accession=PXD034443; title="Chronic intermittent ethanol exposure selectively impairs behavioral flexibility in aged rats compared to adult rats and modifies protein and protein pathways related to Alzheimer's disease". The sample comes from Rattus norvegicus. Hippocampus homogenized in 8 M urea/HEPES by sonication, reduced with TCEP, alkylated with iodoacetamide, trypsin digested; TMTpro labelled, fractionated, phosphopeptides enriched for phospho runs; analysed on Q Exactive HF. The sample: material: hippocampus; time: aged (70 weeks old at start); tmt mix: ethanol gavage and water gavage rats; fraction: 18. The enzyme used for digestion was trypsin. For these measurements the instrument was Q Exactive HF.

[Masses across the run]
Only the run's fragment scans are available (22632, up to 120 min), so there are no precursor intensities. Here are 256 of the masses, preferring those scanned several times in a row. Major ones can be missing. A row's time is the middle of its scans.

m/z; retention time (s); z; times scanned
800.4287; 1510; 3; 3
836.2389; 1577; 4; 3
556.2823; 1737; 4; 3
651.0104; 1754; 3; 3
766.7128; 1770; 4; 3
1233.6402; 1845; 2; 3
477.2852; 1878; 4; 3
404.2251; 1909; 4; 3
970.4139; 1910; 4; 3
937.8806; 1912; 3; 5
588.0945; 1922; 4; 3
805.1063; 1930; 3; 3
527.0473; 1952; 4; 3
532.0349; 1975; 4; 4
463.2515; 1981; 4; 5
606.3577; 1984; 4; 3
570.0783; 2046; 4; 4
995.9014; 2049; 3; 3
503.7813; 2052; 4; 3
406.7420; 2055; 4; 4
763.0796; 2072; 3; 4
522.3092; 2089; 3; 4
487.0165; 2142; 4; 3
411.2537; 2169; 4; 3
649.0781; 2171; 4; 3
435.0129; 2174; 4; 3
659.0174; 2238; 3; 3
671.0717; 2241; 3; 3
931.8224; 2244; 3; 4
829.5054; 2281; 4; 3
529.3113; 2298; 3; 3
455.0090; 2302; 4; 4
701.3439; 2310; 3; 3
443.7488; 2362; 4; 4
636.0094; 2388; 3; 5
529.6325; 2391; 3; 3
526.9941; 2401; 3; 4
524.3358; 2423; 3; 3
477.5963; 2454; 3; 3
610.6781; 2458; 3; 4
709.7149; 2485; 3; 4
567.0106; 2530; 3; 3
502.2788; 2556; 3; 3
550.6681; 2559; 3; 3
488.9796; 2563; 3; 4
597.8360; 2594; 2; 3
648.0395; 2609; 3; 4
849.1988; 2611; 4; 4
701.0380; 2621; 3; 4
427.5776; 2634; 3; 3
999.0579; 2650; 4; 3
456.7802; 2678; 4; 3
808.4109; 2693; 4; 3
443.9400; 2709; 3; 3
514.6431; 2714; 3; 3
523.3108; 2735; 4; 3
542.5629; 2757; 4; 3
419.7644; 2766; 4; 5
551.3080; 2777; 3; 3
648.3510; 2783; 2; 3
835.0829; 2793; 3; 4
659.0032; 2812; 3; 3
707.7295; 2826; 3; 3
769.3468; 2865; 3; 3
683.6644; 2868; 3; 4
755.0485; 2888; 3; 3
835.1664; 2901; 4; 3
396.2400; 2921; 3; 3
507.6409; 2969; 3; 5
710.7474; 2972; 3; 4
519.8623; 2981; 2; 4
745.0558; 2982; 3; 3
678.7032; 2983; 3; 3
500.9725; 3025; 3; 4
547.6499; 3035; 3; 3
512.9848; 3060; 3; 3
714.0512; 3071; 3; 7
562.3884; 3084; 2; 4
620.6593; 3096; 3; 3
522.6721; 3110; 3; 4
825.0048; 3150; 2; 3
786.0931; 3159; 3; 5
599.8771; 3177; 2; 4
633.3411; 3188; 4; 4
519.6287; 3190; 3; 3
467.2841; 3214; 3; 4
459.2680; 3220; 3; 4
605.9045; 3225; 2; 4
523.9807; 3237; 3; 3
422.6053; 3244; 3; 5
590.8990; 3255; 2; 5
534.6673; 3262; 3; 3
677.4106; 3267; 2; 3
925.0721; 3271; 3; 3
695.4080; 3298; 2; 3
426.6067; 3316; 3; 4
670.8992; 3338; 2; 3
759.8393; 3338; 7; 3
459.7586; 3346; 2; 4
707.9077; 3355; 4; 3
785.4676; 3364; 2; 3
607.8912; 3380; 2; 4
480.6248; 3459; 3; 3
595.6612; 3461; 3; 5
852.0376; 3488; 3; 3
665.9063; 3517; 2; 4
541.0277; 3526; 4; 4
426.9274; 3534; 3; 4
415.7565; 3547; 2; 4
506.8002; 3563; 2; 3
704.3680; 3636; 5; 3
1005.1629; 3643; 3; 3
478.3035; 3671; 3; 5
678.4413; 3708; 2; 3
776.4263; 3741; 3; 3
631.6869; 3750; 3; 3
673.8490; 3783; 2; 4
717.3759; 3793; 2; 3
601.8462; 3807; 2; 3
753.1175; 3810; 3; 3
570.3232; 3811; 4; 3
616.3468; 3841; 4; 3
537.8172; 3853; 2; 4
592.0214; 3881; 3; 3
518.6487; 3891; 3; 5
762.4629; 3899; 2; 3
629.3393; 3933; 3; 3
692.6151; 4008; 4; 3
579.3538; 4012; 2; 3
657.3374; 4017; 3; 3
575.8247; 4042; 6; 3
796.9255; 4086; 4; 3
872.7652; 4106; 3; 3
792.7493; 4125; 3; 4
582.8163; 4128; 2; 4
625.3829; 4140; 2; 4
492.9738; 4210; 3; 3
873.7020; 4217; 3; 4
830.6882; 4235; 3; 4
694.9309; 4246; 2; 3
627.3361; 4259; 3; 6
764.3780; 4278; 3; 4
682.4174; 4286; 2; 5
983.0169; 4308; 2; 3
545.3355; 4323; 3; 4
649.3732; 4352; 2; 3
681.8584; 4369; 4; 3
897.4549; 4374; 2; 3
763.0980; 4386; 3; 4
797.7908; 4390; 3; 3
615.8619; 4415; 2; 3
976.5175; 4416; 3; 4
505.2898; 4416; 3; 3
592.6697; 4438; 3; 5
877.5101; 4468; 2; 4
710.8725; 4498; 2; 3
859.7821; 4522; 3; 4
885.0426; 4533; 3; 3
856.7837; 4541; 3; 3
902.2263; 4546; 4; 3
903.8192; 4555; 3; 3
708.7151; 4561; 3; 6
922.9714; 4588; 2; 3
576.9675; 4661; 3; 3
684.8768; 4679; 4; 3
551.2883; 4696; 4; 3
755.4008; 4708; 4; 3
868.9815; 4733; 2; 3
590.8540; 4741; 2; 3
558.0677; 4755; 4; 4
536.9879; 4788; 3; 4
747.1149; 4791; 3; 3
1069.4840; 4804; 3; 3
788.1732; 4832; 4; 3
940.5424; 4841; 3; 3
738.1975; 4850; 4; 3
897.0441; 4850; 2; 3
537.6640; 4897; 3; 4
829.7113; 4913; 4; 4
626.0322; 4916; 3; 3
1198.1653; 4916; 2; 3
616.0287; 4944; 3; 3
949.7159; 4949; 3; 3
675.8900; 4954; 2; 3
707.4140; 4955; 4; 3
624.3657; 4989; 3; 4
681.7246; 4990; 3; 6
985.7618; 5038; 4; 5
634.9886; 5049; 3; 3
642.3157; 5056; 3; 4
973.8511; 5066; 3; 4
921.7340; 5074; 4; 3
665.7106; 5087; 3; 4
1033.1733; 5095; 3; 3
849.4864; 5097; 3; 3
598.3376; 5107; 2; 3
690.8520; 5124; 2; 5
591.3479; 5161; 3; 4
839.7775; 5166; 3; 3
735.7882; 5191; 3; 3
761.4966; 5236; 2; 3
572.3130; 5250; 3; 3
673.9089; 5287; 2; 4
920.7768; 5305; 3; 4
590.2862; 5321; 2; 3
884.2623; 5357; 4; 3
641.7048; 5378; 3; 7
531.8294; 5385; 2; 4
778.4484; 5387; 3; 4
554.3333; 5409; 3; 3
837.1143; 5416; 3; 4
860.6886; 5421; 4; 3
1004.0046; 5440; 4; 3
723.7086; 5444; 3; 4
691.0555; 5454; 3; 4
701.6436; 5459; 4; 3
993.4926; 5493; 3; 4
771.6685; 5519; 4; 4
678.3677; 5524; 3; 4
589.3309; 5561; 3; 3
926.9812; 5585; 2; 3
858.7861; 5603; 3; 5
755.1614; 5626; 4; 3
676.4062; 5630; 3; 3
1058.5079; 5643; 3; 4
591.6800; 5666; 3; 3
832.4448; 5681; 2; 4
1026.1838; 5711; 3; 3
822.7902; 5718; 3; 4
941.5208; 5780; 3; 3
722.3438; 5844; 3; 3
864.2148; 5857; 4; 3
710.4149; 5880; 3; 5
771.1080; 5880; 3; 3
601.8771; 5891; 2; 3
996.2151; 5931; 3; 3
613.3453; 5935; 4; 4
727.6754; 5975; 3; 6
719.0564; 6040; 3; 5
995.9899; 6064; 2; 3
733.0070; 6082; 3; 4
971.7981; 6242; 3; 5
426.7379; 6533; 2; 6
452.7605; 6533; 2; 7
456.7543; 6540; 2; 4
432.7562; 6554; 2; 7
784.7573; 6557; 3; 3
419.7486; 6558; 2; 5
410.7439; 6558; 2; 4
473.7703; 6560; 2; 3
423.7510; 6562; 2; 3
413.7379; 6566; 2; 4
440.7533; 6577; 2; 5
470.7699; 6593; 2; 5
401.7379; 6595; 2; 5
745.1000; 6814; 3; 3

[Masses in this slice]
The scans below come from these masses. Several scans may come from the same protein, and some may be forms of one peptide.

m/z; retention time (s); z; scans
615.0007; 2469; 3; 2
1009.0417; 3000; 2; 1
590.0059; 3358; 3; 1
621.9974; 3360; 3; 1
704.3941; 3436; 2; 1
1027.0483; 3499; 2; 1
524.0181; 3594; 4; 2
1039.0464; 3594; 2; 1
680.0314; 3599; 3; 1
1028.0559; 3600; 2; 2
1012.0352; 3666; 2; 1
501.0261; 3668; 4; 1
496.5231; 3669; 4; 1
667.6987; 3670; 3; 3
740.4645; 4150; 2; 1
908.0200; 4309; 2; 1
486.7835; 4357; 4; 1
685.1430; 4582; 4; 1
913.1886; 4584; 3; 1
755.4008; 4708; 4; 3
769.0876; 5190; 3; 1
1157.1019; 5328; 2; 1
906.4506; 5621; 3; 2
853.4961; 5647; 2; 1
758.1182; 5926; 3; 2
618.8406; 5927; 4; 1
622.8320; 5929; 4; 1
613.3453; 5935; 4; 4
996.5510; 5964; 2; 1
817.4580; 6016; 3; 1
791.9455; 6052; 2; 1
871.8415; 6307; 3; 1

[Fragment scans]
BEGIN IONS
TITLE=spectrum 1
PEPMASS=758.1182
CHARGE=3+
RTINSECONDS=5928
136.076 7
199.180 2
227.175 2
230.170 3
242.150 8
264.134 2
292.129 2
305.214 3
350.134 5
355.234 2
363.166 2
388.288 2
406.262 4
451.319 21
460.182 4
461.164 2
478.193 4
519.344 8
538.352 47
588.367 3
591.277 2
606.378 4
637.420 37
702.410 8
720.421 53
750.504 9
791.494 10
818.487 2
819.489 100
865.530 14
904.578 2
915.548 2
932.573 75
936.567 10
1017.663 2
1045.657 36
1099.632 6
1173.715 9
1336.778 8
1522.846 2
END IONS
Fragment ions: {"y1 +K(tmtpro)": 451.319, "y2 +S": 538.352, "y3 +V": 637.420, "y4 +I": 750.504, "y5 +D": 865.530, "y6 +A": 936.567, "y7 +Y": 1099.632, "b1 +(tmtpro)-T": 406.262, "b2 +I": 519.344, "b3 +S": 606.378, "b4 +N": 720.421, "b5 +V": 819.489, "b6 +L": 932.573, "b7 +L": 1045.657, "b8 +Q": 1173.715, "b9 +Y": 1336.778, "b11 +AD": 1522.846, "b3-H2O": 588.367, "b4-H2O": 702.410, "b6-NH3": 915.548, "a5": 791.494, "a6": 904.578, "a7": 1017.663, "internal LL-CO": 199.180, "internal LL": 227.175, "internal LQ": 242.150, "internal QY-CO": 264.134, "internal QY": 292.129, "internal YAD": 350.134, "internal LLQ": 355.234, "internal QYA": 363.166, "internal QYAD": 478.193, "imm Y": 136.076, "cleaved tag": 305.214}
Ranking:
1. (tmtpro)-TISNVLLQYADIVSK(tmtpro) [0.99]
Source protein: Protein unc-13 homolog A (Unc13a, Q62768)

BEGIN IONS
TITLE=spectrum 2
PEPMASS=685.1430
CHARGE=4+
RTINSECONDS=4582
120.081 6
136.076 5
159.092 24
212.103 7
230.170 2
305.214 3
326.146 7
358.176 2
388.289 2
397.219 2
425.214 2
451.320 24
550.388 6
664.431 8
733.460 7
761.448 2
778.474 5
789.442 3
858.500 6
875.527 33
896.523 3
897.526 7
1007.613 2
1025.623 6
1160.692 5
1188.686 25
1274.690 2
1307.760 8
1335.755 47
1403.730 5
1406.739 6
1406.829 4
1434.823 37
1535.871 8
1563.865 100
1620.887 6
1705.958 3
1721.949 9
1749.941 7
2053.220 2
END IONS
Fragment ions: {"y1 +K(tmtpro)": 451.320, "y2 +V": 550.388, "y3 +N": 664.431, "y4 +N": 778.474, "y5 +P": 875.527, "b4": 1025.623, "b5 +Y": 1188.686, "b6 +F": 1335.755, "b7 +V": 1434.823, "b8 +E": 1563.865, "b9 +W": 1749.941, "y4-NH3": 761.448, "y5-NH3": 858.500, "b4-H2O": 1007.613, "a5": 1160.692, "a6": 1307.760, "a7": 1406.829, "a8": 1535.871, "a9": 1721.949, "internal PN": 212.103, "internal PNN": 326.146, "internal PNNV": 425.214, "imm F": 120.081, "imm Y": 136.076, "imm W": 159.092, "cleaved tag": 305.214}
Ranking:
1. (tmtpro)-K(tmtpro)NSSYFVEWIPNNVK(tmtpro) [0.99]
Source protein: Tubulin beta-4B chain (Tubb4b, Q6P9T8) (or a close relative)

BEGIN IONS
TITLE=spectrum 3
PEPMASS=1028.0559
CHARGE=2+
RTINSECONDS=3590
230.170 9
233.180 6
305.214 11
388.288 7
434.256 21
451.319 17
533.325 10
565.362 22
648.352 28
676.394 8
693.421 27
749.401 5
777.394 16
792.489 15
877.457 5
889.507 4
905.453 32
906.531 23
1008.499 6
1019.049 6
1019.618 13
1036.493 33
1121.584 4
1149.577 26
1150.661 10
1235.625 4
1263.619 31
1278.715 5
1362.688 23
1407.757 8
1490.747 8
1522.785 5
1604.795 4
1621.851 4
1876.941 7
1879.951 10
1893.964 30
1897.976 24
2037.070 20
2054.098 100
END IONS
Fragment ions: {"y1 +K(tmtpro)": 451.319, "y2 +N": 565.362, "y3 +Q": 693.421, "y4 +V": 792.489, "y5 +N": 906.531, "y6 +L": 1019.618, "y7 +M": 1150.661, "y8 +Q": 1278.715, "y9 +E": 1407.757, "y10 +D": 1522.785, "y11 +V": 1621.851, "b1 +(tmtpro)-E": 434.256, "b2 +V": 533.325, "b3 +D": 648.352, "b4 +E": 777.394, "b5 +Q": 905.453, "b6 +M": 1036.493, "b7 +L": 1149.577, "b8 +N": 1263.619, "b9 +V": 1362.688, "b10 +Q": 1490.747, "b11 +N": 1604.795, "y3-NH3": 676.394, "y5-NH3": 889.507, "a4": 749.401, "a5": 877.457, "a6": 1008.499, "a7": 1121.584, "a8": 1235.625, "prec-H2O²⁺": 1019.049, "cleaved tag": 305.214}
Ranking:
1. (tmtpro)-EVDEQMLNVQNK(tmtpro) [0.99]
Source protein: Tubulin beta-4B chain (Tubb4b, Q6P9T8) (or a close relative)

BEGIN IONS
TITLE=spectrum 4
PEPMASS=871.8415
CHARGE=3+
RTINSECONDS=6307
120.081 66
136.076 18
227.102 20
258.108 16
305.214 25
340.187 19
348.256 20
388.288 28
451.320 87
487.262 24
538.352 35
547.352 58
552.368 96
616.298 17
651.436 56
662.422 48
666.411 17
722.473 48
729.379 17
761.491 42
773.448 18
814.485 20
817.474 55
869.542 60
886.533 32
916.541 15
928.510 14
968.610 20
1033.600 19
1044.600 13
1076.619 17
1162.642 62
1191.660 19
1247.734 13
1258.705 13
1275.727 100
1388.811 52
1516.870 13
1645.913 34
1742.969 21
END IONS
Fragment ions: {"y1 +K(tmtpro)": 451.320, "y2 +T": 552.368, "y3 +V": 651.436, "y4 +A": 722.473, "y5 +F": 869.542, "y6 +V": 968.610, "b2 +NK(tmtpro)": 547.352, "b4 +PE": 773.448, "b5 +I": 886.533, "b6 +F": 1033.600, "b7 +E": 1162.642, "b8 +L": 1275.727, "b9 +I": 1388.811, "b10 +Q": 1516.870, "b11 +E": 1645.913, "b8-NH3": 1258.705, "a8": 1247.734, "internal PE": 227.102, "internal QE": 258.108, "internal PEI": 340.187, "internal PEIFE": 616.298, "internal PEIFEL": 729.379, "imm F": 120.081, "cleaved tag": 305.214}
Ranking:
1. NK(tmtpro)PEIFELIQEVFAVTK(tmtpro) [0.99]
Source protein: Protein unc-13 homolog A (Unc13a, Q62768)

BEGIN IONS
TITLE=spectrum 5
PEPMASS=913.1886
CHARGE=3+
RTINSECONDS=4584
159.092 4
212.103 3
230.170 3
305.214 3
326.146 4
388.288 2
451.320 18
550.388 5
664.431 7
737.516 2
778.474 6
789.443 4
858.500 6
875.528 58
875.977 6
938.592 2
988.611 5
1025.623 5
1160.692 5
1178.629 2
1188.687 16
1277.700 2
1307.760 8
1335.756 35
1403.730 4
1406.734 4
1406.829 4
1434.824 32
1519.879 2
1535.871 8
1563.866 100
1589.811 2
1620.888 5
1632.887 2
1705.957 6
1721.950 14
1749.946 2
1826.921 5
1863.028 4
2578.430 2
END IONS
The same neutral mass as scan 2, at another charge and at about the same time. The peaks in common include that scan's b7, b8, b9, y1, y2, y3, y4 and y5.
Fragment ions: {"y1 +K(tmtpro)": 451.320, "y2 +V": 550.388, "y3 +N": 664.431, "y4 +N": 778.474, "y5 +P": 875.528, "y6 +I": 988.611, "b1 +(tmtpro)-K(tmtpro)": 737.516, "b3 +NS": 938.592, "b4 +S": 1025.623, "b5 +Y": 1188.687, "b6 +F": 1335.756, "b7 +V": 1434.824, "b8 +E": 1563.866, "b9 +W": 1749.946, "b10 +I": 1863.028, "y5-NH3": 858.500, "a5": 1160.692, "a6": 1307.760, "a7": 1406.829, "a8": 1535.871, "a9": 1721.950, "internal PN": 212.103, "internal PNN": 326.146, "imm W": 159.092, "cleaved tag": 305.214}
Ranking:
1. (tmtpro)-K(tmtpro)NSSYFVEWIPNNVK(tmtpro) [0.99]
Source protein: Tubulin beta-4B chain (Tubb4b, Q6P9T8) (or a close relative)

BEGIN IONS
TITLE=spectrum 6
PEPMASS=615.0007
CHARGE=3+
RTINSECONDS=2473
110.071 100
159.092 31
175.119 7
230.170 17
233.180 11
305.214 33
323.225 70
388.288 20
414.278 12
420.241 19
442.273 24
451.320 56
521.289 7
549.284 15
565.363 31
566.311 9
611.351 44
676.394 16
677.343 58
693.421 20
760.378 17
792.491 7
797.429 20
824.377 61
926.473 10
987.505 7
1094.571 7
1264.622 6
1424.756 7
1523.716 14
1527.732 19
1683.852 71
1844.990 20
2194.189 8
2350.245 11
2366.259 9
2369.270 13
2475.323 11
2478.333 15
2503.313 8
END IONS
Relative to scan 3, the neutral mass is about 212.12 Da lighter. Recurring here: scan 3's y1, y2, y3 and y4. Moved by the same mass: that scan's b6 to 824.377 (b4 here).
Fragment ions: {"y1 +K(tmtpro)": 451.320, "y2 +N": 565.363, "y3 +Q": 693.421, "y4 +V": 792.491, "b1 +(tmtpro)-D": 420.241, "b2 +E": 549.284, "b3 +Q": 677.343, "b4 +M(ox)": 824.377, "y3-NH3": 676.394, "b4-CH4SO": 760.378, "b6-CH4SO": 987.505, "a2": 521.289, "cleaved tag": 305.214}
Ranking:
1. (tmtpro)-DEQM(ox)LNVQNK(tmtpro) [0.99]
Source protein: Tubulin beta-4B chain (Tubb4b, Q6P9T8) (or a close relative)

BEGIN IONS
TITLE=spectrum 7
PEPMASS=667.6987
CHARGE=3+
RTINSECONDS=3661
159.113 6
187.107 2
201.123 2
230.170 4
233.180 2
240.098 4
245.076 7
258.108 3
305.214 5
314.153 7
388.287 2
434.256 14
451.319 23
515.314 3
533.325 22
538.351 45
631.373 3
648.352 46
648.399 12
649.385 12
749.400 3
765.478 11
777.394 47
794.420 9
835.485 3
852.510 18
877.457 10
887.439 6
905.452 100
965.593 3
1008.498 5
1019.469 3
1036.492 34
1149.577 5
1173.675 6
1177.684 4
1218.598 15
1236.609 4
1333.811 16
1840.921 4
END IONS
Fragment ions: {"y1 +K(tmtpro)": 451.319, "y2 +S": 538.351, "y4 +VQ": 765.478, "y5 +S": 852.510, "y6 +L": 965.593, "b1 +(tmtpro)-E": 434.256, "b2 +V": 533.325, "b3 +D": 648.352, "b4 +E": 777.394, "b5 +Q": 905.452, "b6 +M": 1036.492, "b7 +L": 1149.577, "b8 +S": 1236.609, "y3-H2O": 648.399, "y3-NH3": 649.385, "y5-NH3": 835.485, "b2-H2O": 515.314, "b5-H2O": 887.439, "b6-NH3": 1019.469, "b8-H2O": 1218.598, "a4": 749.400, "a5": 877.457, "a6": 1008.498, "internal SV-CO": 159.113, "internal SV": 187.107, "internal LS": 201.123, "internal EQ-H2O": 240.098, "internal DE": 245.076, "internal EQ": 258.108, "cleaved tag": 305.214}
Ranking:
1. (tmtpro)-EVDEQMLSVQSK(tmtpro) [0.99]
Source protein: a variant or close relative of Tubulin beta-4B chain (Tubb4b, Q6P9T8)

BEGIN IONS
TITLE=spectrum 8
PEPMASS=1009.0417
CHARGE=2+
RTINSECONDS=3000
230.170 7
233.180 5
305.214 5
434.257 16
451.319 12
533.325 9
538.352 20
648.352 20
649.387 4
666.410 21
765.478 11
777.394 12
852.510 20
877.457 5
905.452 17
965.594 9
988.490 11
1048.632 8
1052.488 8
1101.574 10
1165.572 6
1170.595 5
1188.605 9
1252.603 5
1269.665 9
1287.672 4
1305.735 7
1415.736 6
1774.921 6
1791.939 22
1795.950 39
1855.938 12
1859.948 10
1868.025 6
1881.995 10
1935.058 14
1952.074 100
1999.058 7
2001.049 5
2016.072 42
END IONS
Relative to scan 7, this peptide measures about 15.99 Da heavier. The peaks in common include that scan's b3, b4, b5, y1, y2, y4, y5 and y6. Moved by the same mass: that scan's b6 to 1052.488, b7 to 1165.572, b8 to 1252.603.
Fragment ions: {"y1 +K(tmtpro)": 451.319, "y2 +S": 538.352, "y3 +Q": 666.410, "y4 +V": 765.478, "y5 +S": 852.510, "y6 +L": 965.594, "b1 +(tmtpro)-E": 434.257, "b2 +V": 533.325, "b3 +D": 648.352, "b4 +E": 777.394, "b5 +Q": 905.452, "b6 +M(ox)": 1052.488, "b7 +L": 1165.572, "b8 +S": 1252.603, "y3-NH3": 649.387, "y7-CH4SO": 1048.632, "y9-CH4SO": 1305.735, "b6-CH4SO": 988.490, "b7-CH4SO": 1101.574, "b8-CH4SO": 1188.605, "b9-CH4SO": 1287.672, "b10-CH4SO": 1415.736, "a5": 877.457, "cleaved tag": 305.214}
Ranking:
1. (tmtpro)-EVDEQM(ox)LSVQSK(tmtpro) [0.99]
Source protein: a variant or close relative of Tubulin beta-4B chain (Tubb4b, Q6P9T8)

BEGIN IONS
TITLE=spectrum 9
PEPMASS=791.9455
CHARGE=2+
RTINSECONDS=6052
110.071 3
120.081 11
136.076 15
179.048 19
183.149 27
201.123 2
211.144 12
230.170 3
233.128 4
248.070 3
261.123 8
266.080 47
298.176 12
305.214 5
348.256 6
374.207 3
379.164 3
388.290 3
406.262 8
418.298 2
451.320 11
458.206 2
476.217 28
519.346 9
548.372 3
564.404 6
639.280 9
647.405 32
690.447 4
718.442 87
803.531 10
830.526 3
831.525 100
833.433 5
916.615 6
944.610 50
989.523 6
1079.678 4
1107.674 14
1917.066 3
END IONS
Fragment ions: {"y1 +C(cam)": 179.048, "y2 +S": 266.080, "y3 +I": 379.164, "y4 +P": 476.217, "y5 +Y": 639.280, "b1 +(tmtpro)-T": 406.262, "b2 +L": 519.346, "b3 +Q": 647.405, "b4 +A": 718.442, "b5 +L": 831.525, "b6 +I": 944.610, "b7 +Y": 1107.674, "y2-H2O": 248.070, "y4-H2O": 458.206, "a4": 690.447, "a5": 803.531, "a6": 916.615, "a7": 1079.678, "internal PI-CO": 183.149, "internal IS": 201.123, "internal PI": 211.144, "internal YP-CO": 233.128, "internal YP": 261.123, "internal PIS": 298.176, "internal IYP": 374.207, "imm Y": 136.076, "cleaved tag": 305.214}
Ranking:
1. (tmtpro)-TLQALIYPISC(cam) [0.99]
Source protein: Protein unc-13 homolog A (Unc13a, Q62768) (or a close relative)

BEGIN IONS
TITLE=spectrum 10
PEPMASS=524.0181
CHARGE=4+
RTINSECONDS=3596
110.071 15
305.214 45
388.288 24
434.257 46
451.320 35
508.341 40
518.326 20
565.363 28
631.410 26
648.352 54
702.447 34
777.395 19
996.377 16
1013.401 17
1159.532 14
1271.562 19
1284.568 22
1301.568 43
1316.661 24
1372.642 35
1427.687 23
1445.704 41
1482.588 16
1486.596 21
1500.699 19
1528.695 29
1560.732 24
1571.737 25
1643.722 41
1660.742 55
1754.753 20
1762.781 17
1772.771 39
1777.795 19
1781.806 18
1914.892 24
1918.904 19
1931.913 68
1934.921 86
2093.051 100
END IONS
Fragment ions: none made
Ranking: unassigned

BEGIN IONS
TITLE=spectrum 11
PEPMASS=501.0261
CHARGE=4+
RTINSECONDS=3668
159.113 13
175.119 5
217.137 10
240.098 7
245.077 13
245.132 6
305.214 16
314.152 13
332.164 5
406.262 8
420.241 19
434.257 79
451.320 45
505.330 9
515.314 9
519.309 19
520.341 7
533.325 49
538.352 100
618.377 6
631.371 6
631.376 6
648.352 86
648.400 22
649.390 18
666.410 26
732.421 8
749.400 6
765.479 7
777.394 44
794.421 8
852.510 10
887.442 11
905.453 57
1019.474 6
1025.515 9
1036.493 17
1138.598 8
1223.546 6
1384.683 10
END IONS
Same neutral mass as scan 7, at another charge and at about the same time. Recurring here: scan 7's b3, b4, b5, b6, y1, y2, y4 and y5.
Fragment ions: {"y1 +K(tmtpro)": 451.320, "y2 +S": 538.352, "y3 +Q": 666.410, "y4 +V": 765.479, "y5 +S": 852.510, "b1 +(tmtpro)-E": 434.257, "b2 +V": 533.325, "b3 +D": 648.352, "b4 +E": 777.394, "b5 +Q": 905.453, "b6 +M": 1036.493, "y2-H2O": 520.341, "y3-H2O": 648.400, "b2-H2O": 515.314, "b5-H2O": 887.442, "b6-NH3": 1019.474, "a1": 406.262, "a2": 505.330, "a4": 749.400, "internal ML-CO": 217.137, "internal DE": 245.077, "internal ML": 245.132, "internal MLS-H2O": 314.152, "internal MLS": 332.164, "cleaved tag": 305.214}
Ranking:
1. (tmtpro)-EVDEQMLSVQSK(tmtpro) [0.99]
Source protein: a variant or close relative of Tubulin beta-4B chain (Tubb4b, Q6P9T8)

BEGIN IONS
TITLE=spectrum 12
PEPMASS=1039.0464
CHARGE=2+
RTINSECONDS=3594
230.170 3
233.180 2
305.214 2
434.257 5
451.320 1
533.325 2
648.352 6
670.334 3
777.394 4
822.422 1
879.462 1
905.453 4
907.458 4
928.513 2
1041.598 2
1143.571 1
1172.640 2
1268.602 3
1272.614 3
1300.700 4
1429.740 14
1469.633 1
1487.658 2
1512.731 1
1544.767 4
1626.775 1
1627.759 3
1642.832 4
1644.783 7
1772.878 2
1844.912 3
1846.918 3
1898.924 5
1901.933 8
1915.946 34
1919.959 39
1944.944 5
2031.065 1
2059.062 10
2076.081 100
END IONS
Fragment ions: none made
Ranking: none found

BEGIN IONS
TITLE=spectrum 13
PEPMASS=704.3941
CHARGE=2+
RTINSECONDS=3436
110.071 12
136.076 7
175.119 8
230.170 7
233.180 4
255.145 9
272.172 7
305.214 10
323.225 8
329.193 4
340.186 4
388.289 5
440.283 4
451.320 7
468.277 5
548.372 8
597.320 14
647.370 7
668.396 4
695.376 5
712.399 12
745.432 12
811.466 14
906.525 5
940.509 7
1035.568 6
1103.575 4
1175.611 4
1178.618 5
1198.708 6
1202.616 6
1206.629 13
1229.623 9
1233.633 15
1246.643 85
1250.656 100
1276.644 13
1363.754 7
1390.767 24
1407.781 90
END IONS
Fragment ions: {"y1 +R": 175.119, "y2 +P": 272.172, "y6": 712.399, "y7 +V": 811.466, "y8 +E": 940.509, "b1 +(tmtpro)-Y": 468.277, "b2 +E": 597.320, "b5 +VPL": 906.525, "b6 +E": 1035.568, "y2-NH3": 255.145, "a1": 440.283, "a3": 668.396, "prec": 1407.781, "imm Y": 136.076, "cleaved tag": 305.214}
Ranking:
1. (tmtpro)-YEVPLETPR [0.99]
Source protein: Lysosomal alpha-glucosidase (Gaa, Q6P7A9)

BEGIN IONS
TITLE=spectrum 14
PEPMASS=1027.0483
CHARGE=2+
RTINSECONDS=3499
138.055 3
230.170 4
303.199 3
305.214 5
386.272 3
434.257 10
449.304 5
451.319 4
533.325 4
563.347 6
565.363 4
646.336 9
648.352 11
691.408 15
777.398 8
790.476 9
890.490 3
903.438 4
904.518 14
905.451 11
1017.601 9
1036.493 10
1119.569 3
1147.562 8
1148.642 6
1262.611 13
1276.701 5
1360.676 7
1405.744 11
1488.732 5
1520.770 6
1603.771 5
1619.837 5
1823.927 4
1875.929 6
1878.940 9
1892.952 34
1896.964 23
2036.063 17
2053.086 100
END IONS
Fragment ions: none made
Ranking: none found

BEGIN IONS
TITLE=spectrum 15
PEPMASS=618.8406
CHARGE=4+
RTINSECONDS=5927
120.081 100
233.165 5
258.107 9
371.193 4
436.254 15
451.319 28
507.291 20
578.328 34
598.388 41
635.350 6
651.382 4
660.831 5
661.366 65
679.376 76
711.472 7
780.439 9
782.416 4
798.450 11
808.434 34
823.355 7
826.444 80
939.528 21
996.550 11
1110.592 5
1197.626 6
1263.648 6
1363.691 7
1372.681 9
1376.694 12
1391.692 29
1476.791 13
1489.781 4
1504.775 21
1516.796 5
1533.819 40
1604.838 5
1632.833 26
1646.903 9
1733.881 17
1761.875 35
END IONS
Fragment ions: none made
Ranking: no reliable match

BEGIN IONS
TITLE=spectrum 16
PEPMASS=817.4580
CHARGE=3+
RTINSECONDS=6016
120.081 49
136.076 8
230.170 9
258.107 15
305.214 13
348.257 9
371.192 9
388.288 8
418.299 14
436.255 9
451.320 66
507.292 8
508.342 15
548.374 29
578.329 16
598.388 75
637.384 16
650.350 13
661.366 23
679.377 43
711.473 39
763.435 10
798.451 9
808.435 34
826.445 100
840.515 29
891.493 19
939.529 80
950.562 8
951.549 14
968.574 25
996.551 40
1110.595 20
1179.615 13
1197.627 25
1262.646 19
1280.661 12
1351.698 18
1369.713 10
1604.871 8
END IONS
Fragment ions: {"y1 +K(tmtpro)": 451.320, "y2 +F": 598.388, "y3 +L": 711.473, "y4 +E": 840.515, "y5 +Q": 968.574, "b1 +(tmtpro)-M": 436.255, "b2 +A": 507.292, "b3 +A": 578.329, "b4 +T": 679.377, "b5 +F": 826.445, "b6 +I": 939.529, "b7 +G": 996.551, "b8 +N": 1110.595, "b9 +S": 1197.627, "b11 +TA": 1369.713, "y5-H2O": 950.562, "y5-NH3": 951.549, "b4-H2O": 661.366, "b5-H2O": 808.435, "b9-H2O": 1179.615, "b10-H2O": 1280.661, "b11-H2O": 1351.698, "a5": 798.451, "internal QE": 258.107, "internal IQE": 371.192, "imm F": 120.081, "cleaved tag": 305.214}
Ranking:
1. (tmtpro)-MAATFIGNSTAIQELFK(tmtpro) [0.99]
Source protein: a variant or close relative of Tubulin beta-4B chain (Tubb4b, Q6P9T8)

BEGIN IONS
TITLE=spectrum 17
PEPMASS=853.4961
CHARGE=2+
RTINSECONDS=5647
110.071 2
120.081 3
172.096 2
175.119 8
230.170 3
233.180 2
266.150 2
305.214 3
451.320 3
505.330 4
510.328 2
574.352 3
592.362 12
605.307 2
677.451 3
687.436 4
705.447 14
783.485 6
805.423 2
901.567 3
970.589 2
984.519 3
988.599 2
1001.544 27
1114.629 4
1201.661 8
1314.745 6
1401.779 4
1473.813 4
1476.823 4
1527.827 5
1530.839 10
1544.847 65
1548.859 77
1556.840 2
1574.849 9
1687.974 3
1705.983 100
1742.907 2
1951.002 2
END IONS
Fragment ions: {"y1 +R": 175.119, "y5": 605.307, "y7 +SL": 805.423, "y9 +PV": 1001.544, "y10 +I": 1114.629, "y11 +S": 1201.661, "y12 +L": 1314.745, "b2 +(tmtpro)-SL": 505.330, "b3 +S": 592.362, "b4 +I": 705.447, "b6 +PV": 901.567, "b7 +S": 988.599, "y9-NH3": 984.519, "b3-H2O": 574.352, "b4-H2O": 687.436, "b7-H2O": 970.589, "a4": 677.451, "prec": 1705.983, "internal PVSLL": 510.328, "cleaved tag": 305.214}
Ranking:
1. (tmtpro)-SLSIPVSLLMGER [0.99]
Source protein: Lysosomal alpha-glucosidase (Gaa, Q6P7A9)

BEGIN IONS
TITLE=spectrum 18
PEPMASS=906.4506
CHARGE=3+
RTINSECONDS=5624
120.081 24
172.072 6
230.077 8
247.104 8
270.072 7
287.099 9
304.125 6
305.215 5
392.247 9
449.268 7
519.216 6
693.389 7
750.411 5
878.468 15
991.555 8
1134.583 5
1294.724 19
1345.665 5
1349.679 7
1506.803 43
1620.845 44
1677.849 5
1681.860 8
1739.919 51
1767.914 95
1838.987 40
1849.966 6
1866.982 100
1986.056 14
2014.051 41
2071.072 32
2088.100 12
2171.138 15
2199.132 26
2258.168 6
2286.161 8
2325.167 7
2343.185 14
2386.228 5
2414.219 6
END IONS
Fragment ions: {"y2 +NN": 247.104, "y3 +G": 304.125, "y6 +SGA": 519.216, "b1 +(tmtpro)-S": 392.247, "b2 +G": 449.268, "b4 +PF": 693.389, "b5 +G": 750.411, "b6 +Q": 878.468, "b7 +I": 991.555, "b9 +FR": 1294.724, "b11 +PD": 1506.803, "b12 +N": 1620.845, "b13 +F": 1767.914, "b14 +V": 1866.982, "b15 +F": 2014.051, "b16 +G": 2071.072, "b17 +Q": 2199.132, "b18 +S": 2286.161, "b19 +G": 2343.185, "b20 +A": 2414.219, "y2-NH3": 230.077, "y3-NH3": 287.099, "b14-NH3": 1849.966, "b18-H2O²⁺": 1134.583, "b19-H2O": 2325.167, "a13": 1739.919, "a14": 1838.987, "a15": 1986.056, "a17": 2171.138, "a18": 2258.168, "a20": 2386.228, "internal GN": 172.072, "imm F": 120.081, "cleaved tag": 305.215}
Ranking:
1. (tmtpro)-SGPFGQIFRPDNFVFGQSGAGNN [0.99]
Source protein: Tubulin beta-4B chain (Tubb4b, Q6P9T8) (or a close relative)

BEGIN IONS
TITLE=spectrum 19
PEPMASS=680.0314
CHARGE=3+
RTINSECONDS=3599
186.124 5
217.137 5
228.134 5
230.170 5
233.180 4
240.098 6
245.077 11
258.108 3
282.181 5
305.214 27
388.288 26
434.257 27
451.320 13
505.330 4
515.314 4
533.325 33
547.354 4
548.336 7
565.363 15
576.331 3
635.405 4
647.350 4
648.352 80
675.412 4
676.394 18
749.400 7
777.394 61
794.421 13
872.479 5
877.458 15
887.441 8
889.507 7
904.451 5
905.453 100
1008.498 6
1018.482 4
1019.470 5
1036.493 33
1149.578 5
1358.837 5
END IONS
Relative to scan 3, the neutral mass is about 17.02 Da lighter. The peaks in common include scan 3's b2, b3, b4, b5, b6, b7, y1 and y2. Shifted by that mass: scan 3's y5 to 889.507.
Fragment ions: {"y1 +K(tmtpro)": 451.320, "y2 +N": 565.363, "y5 +N(-nh3)VQ": 889.507, "b1 +(tmtpro)-E": 434.257, "b2 +V": 533.325, "b3 +D": 648.352, "b4 +E": 777.394, "b5 +Q": 905.453, "b6 +M": 1036.493, "b7 +L": 1149.578, "y2-H2O": 547.354, "y2-NH3": 548.336, "y3-H2O": 675.412, "y3-NH3": 676.394, "y5-NH3": 872.479, "b2-H2O": 515.314, "b5-H2O": 887.441, "b6-H2O": 1018.482, "b6-NH3": 1019.470, "a2": 505.330, "a4": 749.400, "a5": 877.458, "a6": 1008.498, "internal VQ": 228.134, "internal EQ-H2O": 240.098, "internal DE": 245.077, "internal EQ": 258.108, "cleaved tag": 305.214}
Ranking:
1. (tmtpro)-EVDEQMLN(-nh3)VQNK(tmtpro) [0.70]
2. (tmtpro)-EVDEQMLNVQ(-nh3)NK(tmtpro) [0.05]
Source protein: Tubulin beta-4B chain (Tubb4b, Q6P9T8) (or a close relative), if the peptide is right

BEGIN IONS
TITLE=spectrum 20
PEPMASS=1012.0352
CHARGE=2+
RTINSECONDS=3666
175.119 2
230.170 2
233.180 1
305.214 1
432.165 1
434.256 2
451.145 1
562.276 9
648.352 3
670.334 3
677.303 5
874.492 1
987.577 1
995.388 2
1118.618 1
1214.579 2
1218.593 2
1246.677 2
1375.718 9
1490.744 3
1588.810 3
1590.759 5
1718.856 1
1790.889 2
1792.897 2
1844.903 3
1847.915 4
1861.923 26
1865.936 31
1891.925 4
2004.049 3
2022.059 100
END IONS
Fragment ions: none made
Ranking: no peptide assigned

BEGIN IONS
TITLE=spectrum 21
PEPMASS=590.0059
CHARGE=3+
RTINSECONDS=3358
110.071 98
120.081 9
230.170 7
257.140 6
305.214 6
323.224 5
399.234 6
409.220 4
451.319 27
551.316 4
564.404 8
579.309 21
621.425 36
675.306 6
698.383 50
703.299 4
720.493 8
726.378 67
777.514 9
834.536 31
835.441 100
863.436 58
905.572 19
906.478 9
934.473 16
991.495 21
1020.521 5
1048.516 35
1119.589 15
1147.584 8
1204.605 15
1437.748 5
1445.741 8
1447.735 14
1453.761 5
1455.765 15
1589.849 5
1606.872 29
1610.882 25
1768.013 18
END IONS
Fragment ions: {"y1 +K(tmtpro)": 451.319, "y2 +L": 564.404, "y3 +G": 621.425, "y4 +V": 720.493, "y5 +G": 777.514, "y6 +G": 834.536, "y7 +A": 905.572, "b2 +(tmtpro)-Q(-nh3)Y": 579.309, "b3 +F": 726.378, "b4 +H": 863.436, "b5 +A": 934.473, "b6 +G": 991.495, "b7 +G": 1048.516, "b8 +V": 1147.584, "b9 +G": 1204.605, "a2": 551.316, "a3": 698.383, "a4": 835.441, "a5": 906.478, "a7": 1020.521, "a8": 1119.589, "prec": 1768.013, "imm H": 110.071, "imm F": 120.081, "cleaved tag": 305.214}
Ranking:
1. (tmtpro)-Q(-nh3)YFHAGGVGLK(tmtpro) [0.75]
Source protein: Protein unc-13 homolog A (Unc13a, Q62768), if the peptide is right

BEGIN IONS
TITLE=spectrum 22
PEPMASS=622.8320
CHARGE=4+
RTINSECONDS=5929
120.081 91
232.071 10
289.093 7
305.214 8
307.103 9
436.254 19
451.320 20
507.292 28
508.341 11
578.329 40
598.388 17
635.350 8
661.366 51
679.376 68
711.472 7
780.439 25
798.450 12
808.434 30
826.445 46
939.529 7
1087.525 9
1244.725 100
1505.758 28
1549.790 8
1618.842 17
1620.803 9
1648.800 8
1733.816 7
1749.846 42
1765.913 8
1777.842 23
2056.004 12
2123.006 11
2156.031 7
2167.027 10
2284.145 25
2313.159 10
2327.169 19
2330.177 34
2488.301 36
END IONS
Against scan 16, the neutral mass is about 37.95 Da heavier. Recurring here: scan 16's b2, b3, b4, b5, b6, y1, y2 and y3.
Fragment ions: {"y1 +K(tmtpro)": 451.320, "y2 +F": 598.388, "y3 +L": 711.472, "y11": 1549.790, "b1 +(tmtpro)-M": 436.254, "b2 +A": 507.292, "b3 +A": 578.329, "b4 +T": 679.376, "b5 +F": 826.445, "b6 +I": 939.529, "b14": 1777.842, "b4-H2O": 661.366, "b5-H2O": 808.434, "a5": 798.450, "a14": 1749.846, "prec": 2488.301, "imm F": 120.081, "cleaved tag": 305.214}
Ranking:
1. (tmtpro)-MAATFIGNSTAIQELFK(tmtpro) with a calcium ion in place of two protons (+37.947 Da); the site is not settled [0.90]
Source protein: a variant or close relative of Tubulin beta-4B chain (Tubb4b, Q6P9T8)

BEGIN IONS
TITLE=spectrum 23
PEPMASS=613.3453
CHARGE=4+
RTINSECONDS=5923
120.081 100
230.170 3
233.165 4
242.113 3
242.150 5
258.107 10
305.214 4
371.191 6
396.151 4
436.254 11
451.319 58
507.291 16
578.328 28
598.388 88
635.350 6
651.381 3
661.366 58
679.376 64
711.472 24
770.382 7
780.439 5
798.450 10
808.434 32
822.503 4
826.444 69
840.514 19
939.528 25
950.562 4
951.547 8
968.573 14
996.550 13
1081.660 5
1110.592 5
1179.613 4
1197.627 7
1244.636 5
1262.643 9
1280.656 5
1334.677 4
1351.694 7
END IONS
Same neutral mass as scan 16, in a different charge state, but 2 min earlier. The peaks in common include that scan's b7, b8, b9, y1, y2, y3, y4 and y5.
Fragment ions: {"y1 +K(tmtpro)": 451.319, "y2 +F": 598.388, "y3 +L": 711.472, "y4 +E": 840.514, "y5 +Q": 968.573, "y6 +I": 1081.660, "b1 +(tmtpro)-M": 436.254, "b2 +A": 507.291, "b3 +A": 578.328, "b4 +T": 679.376, "b5 +F": 826.444, "b6 +I": 939.528, "b7 +G": 996.550, "b8 +N": 1110.592, "b9 +S": 1197.627, "y4-H2O": 822.503, "y5-H2O": 950.562, "y5-NH3": 951.547, "b4-H2O": 661.366, "b5-H2O": 808.434, "b9-H2O": 1179.613, "b10-H2O": 1280.656, "b11-H2O": 1351.694, "a4": 651.381, "a5": 798.450, "internal IQ": 242.150, "internal QE": 258.107, "internal IQE": 371.191, "imm F": 120.081, "cleaved tag": 305.214}
Ranking:
1. (tmtpro)-MAATFIGNSTAIQELFK(tmtpro) [0.99]
Source protein: a variant or close relative of Tubulin beta-4B chain (Tubb4b, Q6P9T8)

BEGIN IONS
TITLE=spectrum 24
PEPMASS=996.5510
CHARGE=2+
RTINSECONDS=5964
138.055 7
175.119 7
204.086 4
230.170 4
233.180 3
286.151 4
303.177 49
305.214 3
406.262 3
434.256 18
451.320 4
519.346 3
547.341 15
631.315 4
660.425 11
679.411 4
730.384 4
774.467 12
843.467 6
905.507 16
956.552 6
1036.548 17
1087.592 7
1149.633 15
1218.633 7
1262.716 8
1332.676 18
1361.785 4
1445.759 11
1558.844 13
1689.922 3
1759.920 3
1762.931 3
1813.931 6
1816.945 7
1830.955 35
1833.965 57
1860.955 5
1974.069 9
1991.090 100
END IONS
Fragment ions: {"y1 +R": 175.119, "y2 +Q": 303.177, "y5 +NVD": 631.315, "y6 +V": 730.384, "y7 +L": 843.467, "y8 +L": 956.552, "y9 +M": 1087.592, "y10 +M": 1218.633, "y11 +N": 1332.676, "y12 +I": 1445.759, "y13 +L": 1558.844, "b1 +(tmtpro)-E": 434.256, "b2 +L": 547.341, "b3 +I": 660.425, "b4 +N": 774.467, "b5 +M": 905.507, "b6 +M": 1036.548, "b7 +L": 1149.633, "b8 +L": 1262.716, "b9 +V": 1361.785, "b12 +NVD": 1689.922, "y2-NH3": 286.151, "a1": 406.262, "a2": 519.346, "cleaved tag": 305.214}
Ranking:
1. (tmtpro)-ELINMMLLVNVDQR [0.99]
Source protein: Serine/threonine-protein kinase DCLK1 (Dclk1, O08875)

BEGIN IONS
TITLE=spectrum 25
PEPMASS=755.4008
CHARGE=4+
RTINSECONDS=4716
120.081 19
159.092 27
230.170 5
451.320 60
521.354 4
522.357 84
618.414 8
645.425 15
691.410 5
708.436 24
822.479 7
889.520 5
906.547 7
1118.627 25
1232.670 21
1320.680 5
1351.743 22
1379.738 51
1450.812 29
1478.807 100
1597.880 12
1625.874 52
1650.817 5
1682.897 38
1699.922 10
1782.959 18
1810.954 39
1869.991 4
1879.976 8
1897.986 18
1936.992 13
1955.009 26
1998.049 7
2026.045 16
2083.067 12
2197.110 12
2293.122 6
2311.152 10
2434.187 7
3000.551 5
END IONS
Fragment ions: {"y1 +K(tmtpro)": 451.320, "y2 +A": 522.357, "y3 +W": 708.436, "y4 +N": 822.479, "b5": 906.547, "b7 +PD": 1118.627, "b8 +N": 1232.670, "b9 +F": 1379.738, "b10 +V": 1478.807, "b11 +F": 1625.874, "b12 +G": 1682.897, "b13 +Q": 1810.954, "b14 +S": 1897.986, "b15 +G": 1955.009, "b16 +A": 2026.045, "b17 +G": 2083.067, "b18 +N": 2197.110, "b19 +N": 2311.152, "y3-NH3": 691.410, "b5-NH3": 889.520, "b14-H2O": 1879.976, "b15-H2O": 1936.992, "a9": 1351.743, "a10": 1450.812, "a11": 1597.880, "a13": 1782.959, "a14": 1869.991, "a16": 1998.049, "imm F": 120.081, "imm W": 159.092}
Ranking:
1. (tmtpro)-GQIFRPDNFVFGQSGAGNNWAK(tmtpro) [0.99]
Source protein: Tubulin beta-4B chain (Tubb4b, Q6P9T8) (or a close relative)

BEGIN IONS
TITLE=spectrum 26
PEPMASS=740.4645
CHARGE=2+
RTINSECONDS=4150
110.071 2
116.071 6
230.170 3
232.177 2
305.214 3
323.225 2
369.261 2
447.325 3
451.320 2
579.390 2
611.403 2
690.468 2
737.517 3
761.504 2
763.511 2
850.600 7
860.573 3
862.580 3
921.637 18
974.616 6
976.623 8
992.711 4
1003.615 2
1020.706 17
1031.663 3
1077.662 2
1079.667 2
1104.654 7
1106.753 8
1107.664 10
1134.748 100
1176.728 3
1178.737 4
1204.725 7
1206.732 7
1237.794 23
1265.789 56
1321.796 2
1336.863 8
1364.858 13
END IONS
Fragment ions: {"y1 +P": 116.071, "b1 +(tmtpro)-K(tmtpro)": 737.517, "b2 +L": 850.600, "b3 +A": 921.637, "b4 +V": 1020.706, "b5 +N": 1134.748, "b6 +M": 1265.789, "b7 +V": 1364.858, "a4": 992.711, "a5": 1106.753, "a6": 1237.794, "a7": 1336.863, "cleaved tag": 305.214}
Ranking:
1. (tmtpro)-K(tmtpro)LAVNMVP [0.99]
Source protein: Tubulin beta-4B chain (Tubb4b, Q6P9T8) (or a close relative)

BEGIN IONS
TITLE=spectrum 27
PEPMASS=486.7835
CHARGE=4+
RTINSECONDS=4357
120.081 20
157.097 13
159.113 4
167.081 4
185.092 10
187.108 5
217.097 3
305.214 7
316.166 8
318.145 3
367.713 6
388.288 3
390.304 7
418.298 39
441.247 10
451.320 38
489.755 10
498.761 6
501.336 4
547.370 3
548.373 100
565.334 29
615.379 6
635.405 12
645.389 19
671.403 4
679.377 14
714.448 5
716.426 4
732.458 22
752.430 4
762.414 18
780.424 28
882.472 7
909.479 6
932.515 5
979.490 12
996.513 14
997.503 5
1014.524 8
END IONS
Fragment ions: {"y1 +K(tmtpro)": 451.320, "y2 +P": 548.373, "y3 +S": 635.405, "y4 +P": 732.458, "b1 +(tmtpro)-I": 418.298, "b2 +M(ox)": 565.334, "b3 +N": 679.377, "b4 +T": 780.424, "b6 +FS": 1014.524, "y4-H2O": 714.448, "b2-CH4SO": 501.336, "b3-CH4SO": 615.379, "b4-CH4SO": 716.426, "b4-H2O": 762.414, "b5-H2O": 909.479, "b6-H2O": 996.513, "b6-NH3": 997.503, "a1": 390.304, "a4": 752.430, "internal PS-CO": 157.097, "internal SV-CO": 159.113, "internal PS-H2O": 167.081, "internal PS": 185.092, "internal SV": 187.108, "imm F": 120.081, "cleaved tag": 305.214}
Ranking:
1. (tmtpro)-IM(ox)NTFSVVPSPK(tmtpro) [0.99]
Source protein: Tubulin beta-4B chain (Tubb4b, Q6P9T8) (or a close relative)

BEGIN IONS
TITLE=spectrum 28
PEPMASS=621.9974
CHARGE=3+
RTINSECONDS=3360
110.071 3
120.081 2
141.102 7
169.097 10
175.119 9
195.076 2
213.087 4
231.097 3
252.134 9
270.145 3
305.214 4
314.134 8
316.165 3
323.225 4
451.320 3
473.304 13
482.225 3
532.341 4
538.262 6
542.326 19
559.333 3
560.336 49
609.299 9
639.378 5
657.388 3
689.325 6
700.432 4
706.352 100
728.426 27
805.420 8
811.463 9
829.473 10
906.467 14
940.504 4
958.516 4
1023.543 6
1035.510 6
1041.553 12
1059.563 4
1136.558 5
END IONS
Fragment ions: {"y1 +R": 175.119, "y4 +FSE": 538.262, "y5 +A": 609.299, "y6 +P": 706.352, "y7 +V": 805.420, "y8 +T": 906.467, "y9 +E": 1035.510, "y10 +T": 1136.558, "b2 +(tmtpro)-PA": 473.304, "b3 +S": 560.336, "b4 +P": 657.388, "b5 +A": 728.426, "b6 +T": 829.473, "b7 +E": 958.516, "b8 +T": 1059.563, "y6-NH3": 689.325, "b3-H2O": 542.326, "b4-H2O": 639.378, "b6-H2O": 811.463, "b7-H2O": 940.504, "b8-H2O": 1041.553, "a3": 532.341, "a5": 700.432, "internal PA-CO": 141.102, "internal PA": 169.097, "internal TE-H2O": 213.087, "internal TE": 231.097, "internal PAT-H2O": 252.134, "internal PAT": 270.145, "internal PAF": 316.165, "imm F": 120.081, "cleaved tag": 305.214}
Ranking:
1. (tmtpro)-PASPATETVPAFSER [0.99]
Source protein: Staphylococcal nuclease domain-containing protein 1 (Snd1, Q66X93)

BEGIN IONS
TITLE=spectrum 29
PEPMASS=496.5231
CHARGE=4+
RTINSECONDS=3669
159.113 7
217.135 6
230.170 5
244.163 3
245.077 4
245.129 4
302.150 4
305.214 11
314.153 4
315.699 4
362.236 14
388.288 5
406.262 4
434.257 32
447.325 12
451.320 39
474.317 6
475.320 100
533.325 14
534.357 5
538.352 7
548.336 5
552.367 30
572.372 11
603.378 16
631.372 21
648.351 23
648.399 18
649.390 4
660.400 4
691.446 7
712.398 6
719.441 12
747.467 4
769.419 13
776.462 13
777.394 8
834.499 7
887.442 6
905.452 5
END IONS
Fragment ions: {"y1 +K(tmtpro)": 451.320, "y3 +QS(-h2o)": 648.399, "y4 +V": 747.467, "y5 +S": 834.499, "b1 +(tmtpro)-E": 434.257, "b2 +V": 533.325, "b3 +D": 648.351, "b4 +E": 777.394, "b5 +Q": 905.452, "y3-NH3": 631.372, "y3-H2O²⁺": 315.699, "b5-H2O": 887.442, "a1": 406.262, "cleaved tag": 305.214}
Ranking:
1. (tmtpro)-EVDEQMLSVQS(-h2o)K(tmtpro) [0.45]
2. (tmtpro)-EVDEQMLS(-h2o)VQSK(tmtpro) [0.10]
Source protein: a variant or close relative of Tubulin beta-4B chain (Tubb4b, Q6P9T8), if the peptide is right

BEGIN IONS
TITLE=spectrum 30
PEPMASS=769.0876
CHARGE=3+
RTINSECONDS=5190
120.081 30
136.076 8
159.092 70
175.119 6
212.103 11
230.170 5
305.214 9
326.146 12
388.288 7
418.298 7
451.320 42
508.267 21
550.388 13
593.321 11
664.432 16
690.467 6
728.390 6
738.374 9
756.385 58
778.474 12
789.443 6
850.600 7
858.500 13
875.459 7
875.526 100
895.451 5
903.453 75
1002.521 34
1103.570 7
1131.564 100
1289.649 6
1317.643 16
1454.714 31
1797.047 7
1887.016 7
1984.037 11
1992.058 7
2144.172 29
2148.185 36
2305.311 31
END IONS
Relative to scan 2, the neutral mass is about 432.30 Da lighter. Shared peaks include scan 2's y1, y2, y3, y4 and y5. Moved by the same mass: scan 2's b4 to 593.321 (b3 here), b5 to 756.385 (b4 here), b6 to 903.453 (b5 here), b7 to 1002.521 (b6 here), b8 to 1131.564 (b7 here).
Fragment ions: {"y1 +K(tmtpro)": 451.320, "y2 +V": 550.388, "y3 +N": 664.432, "y4 +N": 778.474, "y5 +P": 875.526, "b3 +(tmtpro)-NSS": 593.321, "b4 +Y": 756.385, "b5 +F": 903.453, "b6 +V": 1002.521, "b7 +E": 1131.564, "b8 +W": 1317.643, "y5-NH3": 858.500, "b4-H2O": 738.374, "a4": 728.390, "a5": 875.459, "a7": 1103.570, "a8": 1289.649, "internal PN": 212.103, "internal PNN": 326.146, "imm F": 120.081, "imm Y": 136.076, "imm W": 159.092, "cleaved tag": 305.214}
Ranking:
1. (tmtpro)-NSSYFVEWIPNNVK(tmtpro) [0.99]
Source protein: Tubulin beta-4B chain (Tubb4b, Q6P9T8) (or a close relative)

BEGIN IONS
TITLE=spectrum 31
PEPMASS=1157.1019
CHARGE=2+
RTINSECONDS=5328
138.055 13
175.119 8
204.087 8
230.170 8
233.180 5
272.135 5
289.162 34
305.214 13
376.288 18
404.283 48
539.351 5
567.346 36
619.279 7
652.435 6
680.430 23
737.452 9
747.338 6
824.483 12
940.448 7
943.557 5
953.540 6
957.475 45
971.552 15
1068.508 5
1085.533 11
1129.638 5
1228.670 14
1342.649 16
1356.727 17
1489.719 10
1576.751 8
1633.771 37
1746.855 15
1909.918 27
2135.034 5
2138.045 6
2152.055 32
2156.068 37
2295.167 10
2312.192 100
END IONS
Fragment ions: {"y1 +R": 175.119, "y2 +N": 289.162, "y5 +NTD": 619.279, "y6 +Q": 747.338, "y8 +PL": 957.475, "y9 +Q": 1085.533, "y11 +WA": 1342.649, "y12 +F": 1489.719, "y13 +S": 1576.751, "y14 +G": 1633.771, "y15 +I": 1746.855, "y16 +Y": 1909.918, "b1 +(tmtpro)-V": 404.283, "b2 +Y": 567.346, "b3 +I": 680.430, "b4 +G": 737.452, "b5 +S": 824.483, "b6 +F": 971.552, "b8 +WA": 1228.670, "b9 +Q": 1356.727, "y2-NH3": 272.135, "y8-NH3": 940.448, "y9-NH3": 1068.508, "b6-H2O": 953.540, "a1": 376.288, "a2": 539.351, "a3": 652.435, "a6": 943.557, "cleaved tag": 305.214}
Ranking:
1. (tmtpro)-VYIGSFWAQPLQNTDNR [0.99]
Source protein: a variant or close relative of EH domain-containing protein 1 (Ehd1, Q641Z6)

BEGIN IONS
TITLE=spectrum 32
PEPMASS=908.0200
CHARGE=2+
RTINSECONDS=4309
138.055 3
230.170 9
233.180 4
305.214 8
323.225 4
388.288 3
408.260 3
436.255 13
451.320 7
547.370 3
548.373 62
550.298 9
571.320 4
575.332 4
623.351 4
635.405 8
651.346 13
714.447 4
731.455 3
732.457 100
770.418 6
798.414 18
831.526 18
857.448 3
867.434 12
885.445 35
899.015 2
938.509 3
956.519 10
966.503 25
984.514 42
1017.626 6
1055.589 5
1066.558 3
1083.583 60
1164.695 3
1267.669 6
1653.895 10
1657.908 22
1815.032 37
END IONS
Against scan 27, the neutral mass is about 129.08 Da lighter. Recurring here: scan 27's y1, y2, y3 and y4. Shifted by that mass: scan 27's b2 to 436.255 (b1 here), b3 to 550.298 (b2 here), b4 to 651.346 (b3 here), b6 to 885.445 (b5 here).
Fragment ions: {"y1 +K(tmtpro)": 451.320, "y2 +P": 548.373, "y3 +S": 635.405, "y4 +P": 732.457, "y5 +V": 831.526, "y7 +SV": 1017.626, "y8 +F": 1164.695, "b1 +(tmtpro)-M": 436.255, "b2 +N": 550.298, "b3 +T": 651.346, "b4 +F": 798.414, "b5 +S": 885.445, "b6 +V": 984.514, "b7 +V": 1083.583, "b9 +PS": 1267.669, "y4-H2O": 714.447, "b5-H2O": 867.434, "b6-H2O": 966.503, "b7-NH3": 1066.558, "a1": 408.260, "a3": 623.351, "a4": 770.418, "a5": 857.448, "a6": 956.519, "a7": 1055.589, "prec-H2O²⁺": 899.015, "prec": 1815.032, "cleaved tag": 305.214}
Ranking:
1. (tmtpro)-MNTFSVVPSPK(tmtpro) [0.99]
Source protein: Tubulin beta-4B chain (Tubb4b, Q6P9T8) (or a close relative)

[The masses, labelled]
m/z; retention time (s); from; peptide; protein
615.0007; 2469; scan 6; (tmtpro)-DEQM(ox)LNVQNK(tmtpro); Tubb4b (or a close relative)
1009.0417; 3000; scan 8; (tmtpro)-EVDEQM(ox)LSVQSK(tmtpro); a variant or close relative of Tubb4b
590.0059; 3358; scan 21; (tmtpro)-Q(-nh3)YFHAGGVGLK(tmtpro) (uncertain); Unc13a, if the peptide is right
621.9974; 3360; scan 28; (tmtpro)-PASPATETVPAFSER; Snd1
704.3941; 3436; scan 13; (tmtpro)-YEVPLETPR; Gaa
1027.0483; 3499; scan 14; unknown; -
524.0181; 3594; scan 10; unknown; -
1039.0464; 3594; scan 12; unknown; -
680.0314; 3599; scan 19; (tmtpro)-EVDEQMLN(-nh3)VQNK(tmtpro) (uncertain); Tubb4b (or a close relative), if the peptide is right
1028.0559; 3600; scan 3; (tmtpro)-EVDEQMLNVQNK(tmtpro); Tubb4b (or a close relative)
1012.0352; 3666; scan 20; unknown; -
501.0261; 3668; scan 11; (tmtpro)-EVDEQMLSVQSK(tmtpro); a variant or close relative of Tubb4b
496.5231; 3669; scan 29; (tmtpro)-EVDEQMLSVQS(-h2o)K(tmtpro) (only a guess); a variant or close relative of Tubb4b, if the peptide is right
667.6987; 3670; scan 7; (tmtpro)-EVDEQMLSVQSK(tmtpro); a variant or close relative of Tubb4b
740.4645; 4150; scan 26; (tmtpro)-K(tmtpro)LAVNMVP; Tubb4b (or a close relative)
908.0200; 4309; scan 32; (tmtpro)-MNTFSVVPSPK(tmtpro); Tubb4b (or a close relative)
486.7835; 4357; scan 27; (tmtpro)-IM(ox)NTFSVVPSPK(tmtpro); Tubb4b (or a close relative)
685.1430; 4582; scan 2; (tmtpro)-K(tmtpro)NSSYFVEWIPNNVK(tmtpro); Tubb4b (or a close relative)
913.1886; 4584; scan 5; (tmtpro)-K(tmtpro)NSSYFVEWIPNNVK(tmtpro); Tubb4b (or a close relative)
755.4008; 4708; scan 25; (tmtpro)-GQIFRPDNFVFGQSGAGNNWAK(tmtpro); Tubb4b (or a close relative)
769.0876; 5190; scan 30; (tmtpro)-NSSYFVEWIPNNVK(tmtpro); Tubb4b (or a close relative)
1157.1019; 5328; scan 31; (tmtpro)-VYIGSFWAQPLQNTDNR; a variant or close relative of Ehd1
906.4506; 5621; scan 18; (tmtpro)-SGPFGQIFRPDNFVFGQSGAGNN; Tubb4b (or a close relative)
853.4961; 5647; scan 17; (tmtpro)-SLSIPVSLLMGER; Gaa
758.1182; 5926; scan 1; (tmtpro)-TISNVLLQYADIVSK(tmtpro); Unc13a
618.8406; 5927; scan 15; unknown; -
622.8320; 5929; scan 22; (tmtpro)-MAATFIGNSTAIQELFK(tmtpro) + a calcium ion in place of two protons (+37.947 Da) (site open); a variant or close relative of Tubb4b
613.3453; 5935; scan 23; (tmtpro)-MAATFIGNSTAIQELFK(tmtpro); a variant or close relative of Tubb4b
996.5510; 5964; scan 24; (tmtpro)-ELINMMLLVNVDQR; Dclk1
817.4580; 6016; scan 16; (tmtpro)-MAATFIGNSTAIQELFK(tmtpro); a variant or close relative of Tubb4b
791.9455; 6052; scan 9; (tmtpro)-TLQALIYPISC(cam); Unc13a (or a close relative)
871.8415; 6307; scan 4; NK(tmtpro)PEIFELIQEVFAVTK(tmtpro); Unc13a

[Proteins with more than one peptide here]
- Scans 1, 4 and 9: 3 peptides of Protein unc-13 homolog A (Unc13a, Q62768). These scans cover residues 553-563, 650-666 and 1237-1251 of its 1735 residues. 1 of the peptides could also come from a close relative. Scan 21 may belong here too.
- Scans 2, 3, 5, 6, 7, 8, 11, 16, 18, 22, 23, 25, 26, 27, 30 and 32: 11 peptides of Tubulin beta-4B chain (Tubb4b, Q6P9T8) or of its close relatives. Scans 19 and 29 may belong here too.
- Scans 13 and 17: 2 peptides of Lysosomal alpha-glucosidase (Gaa, Q6P7A9). These scans cover residues 191-199 and 935-947 of its 953 residues.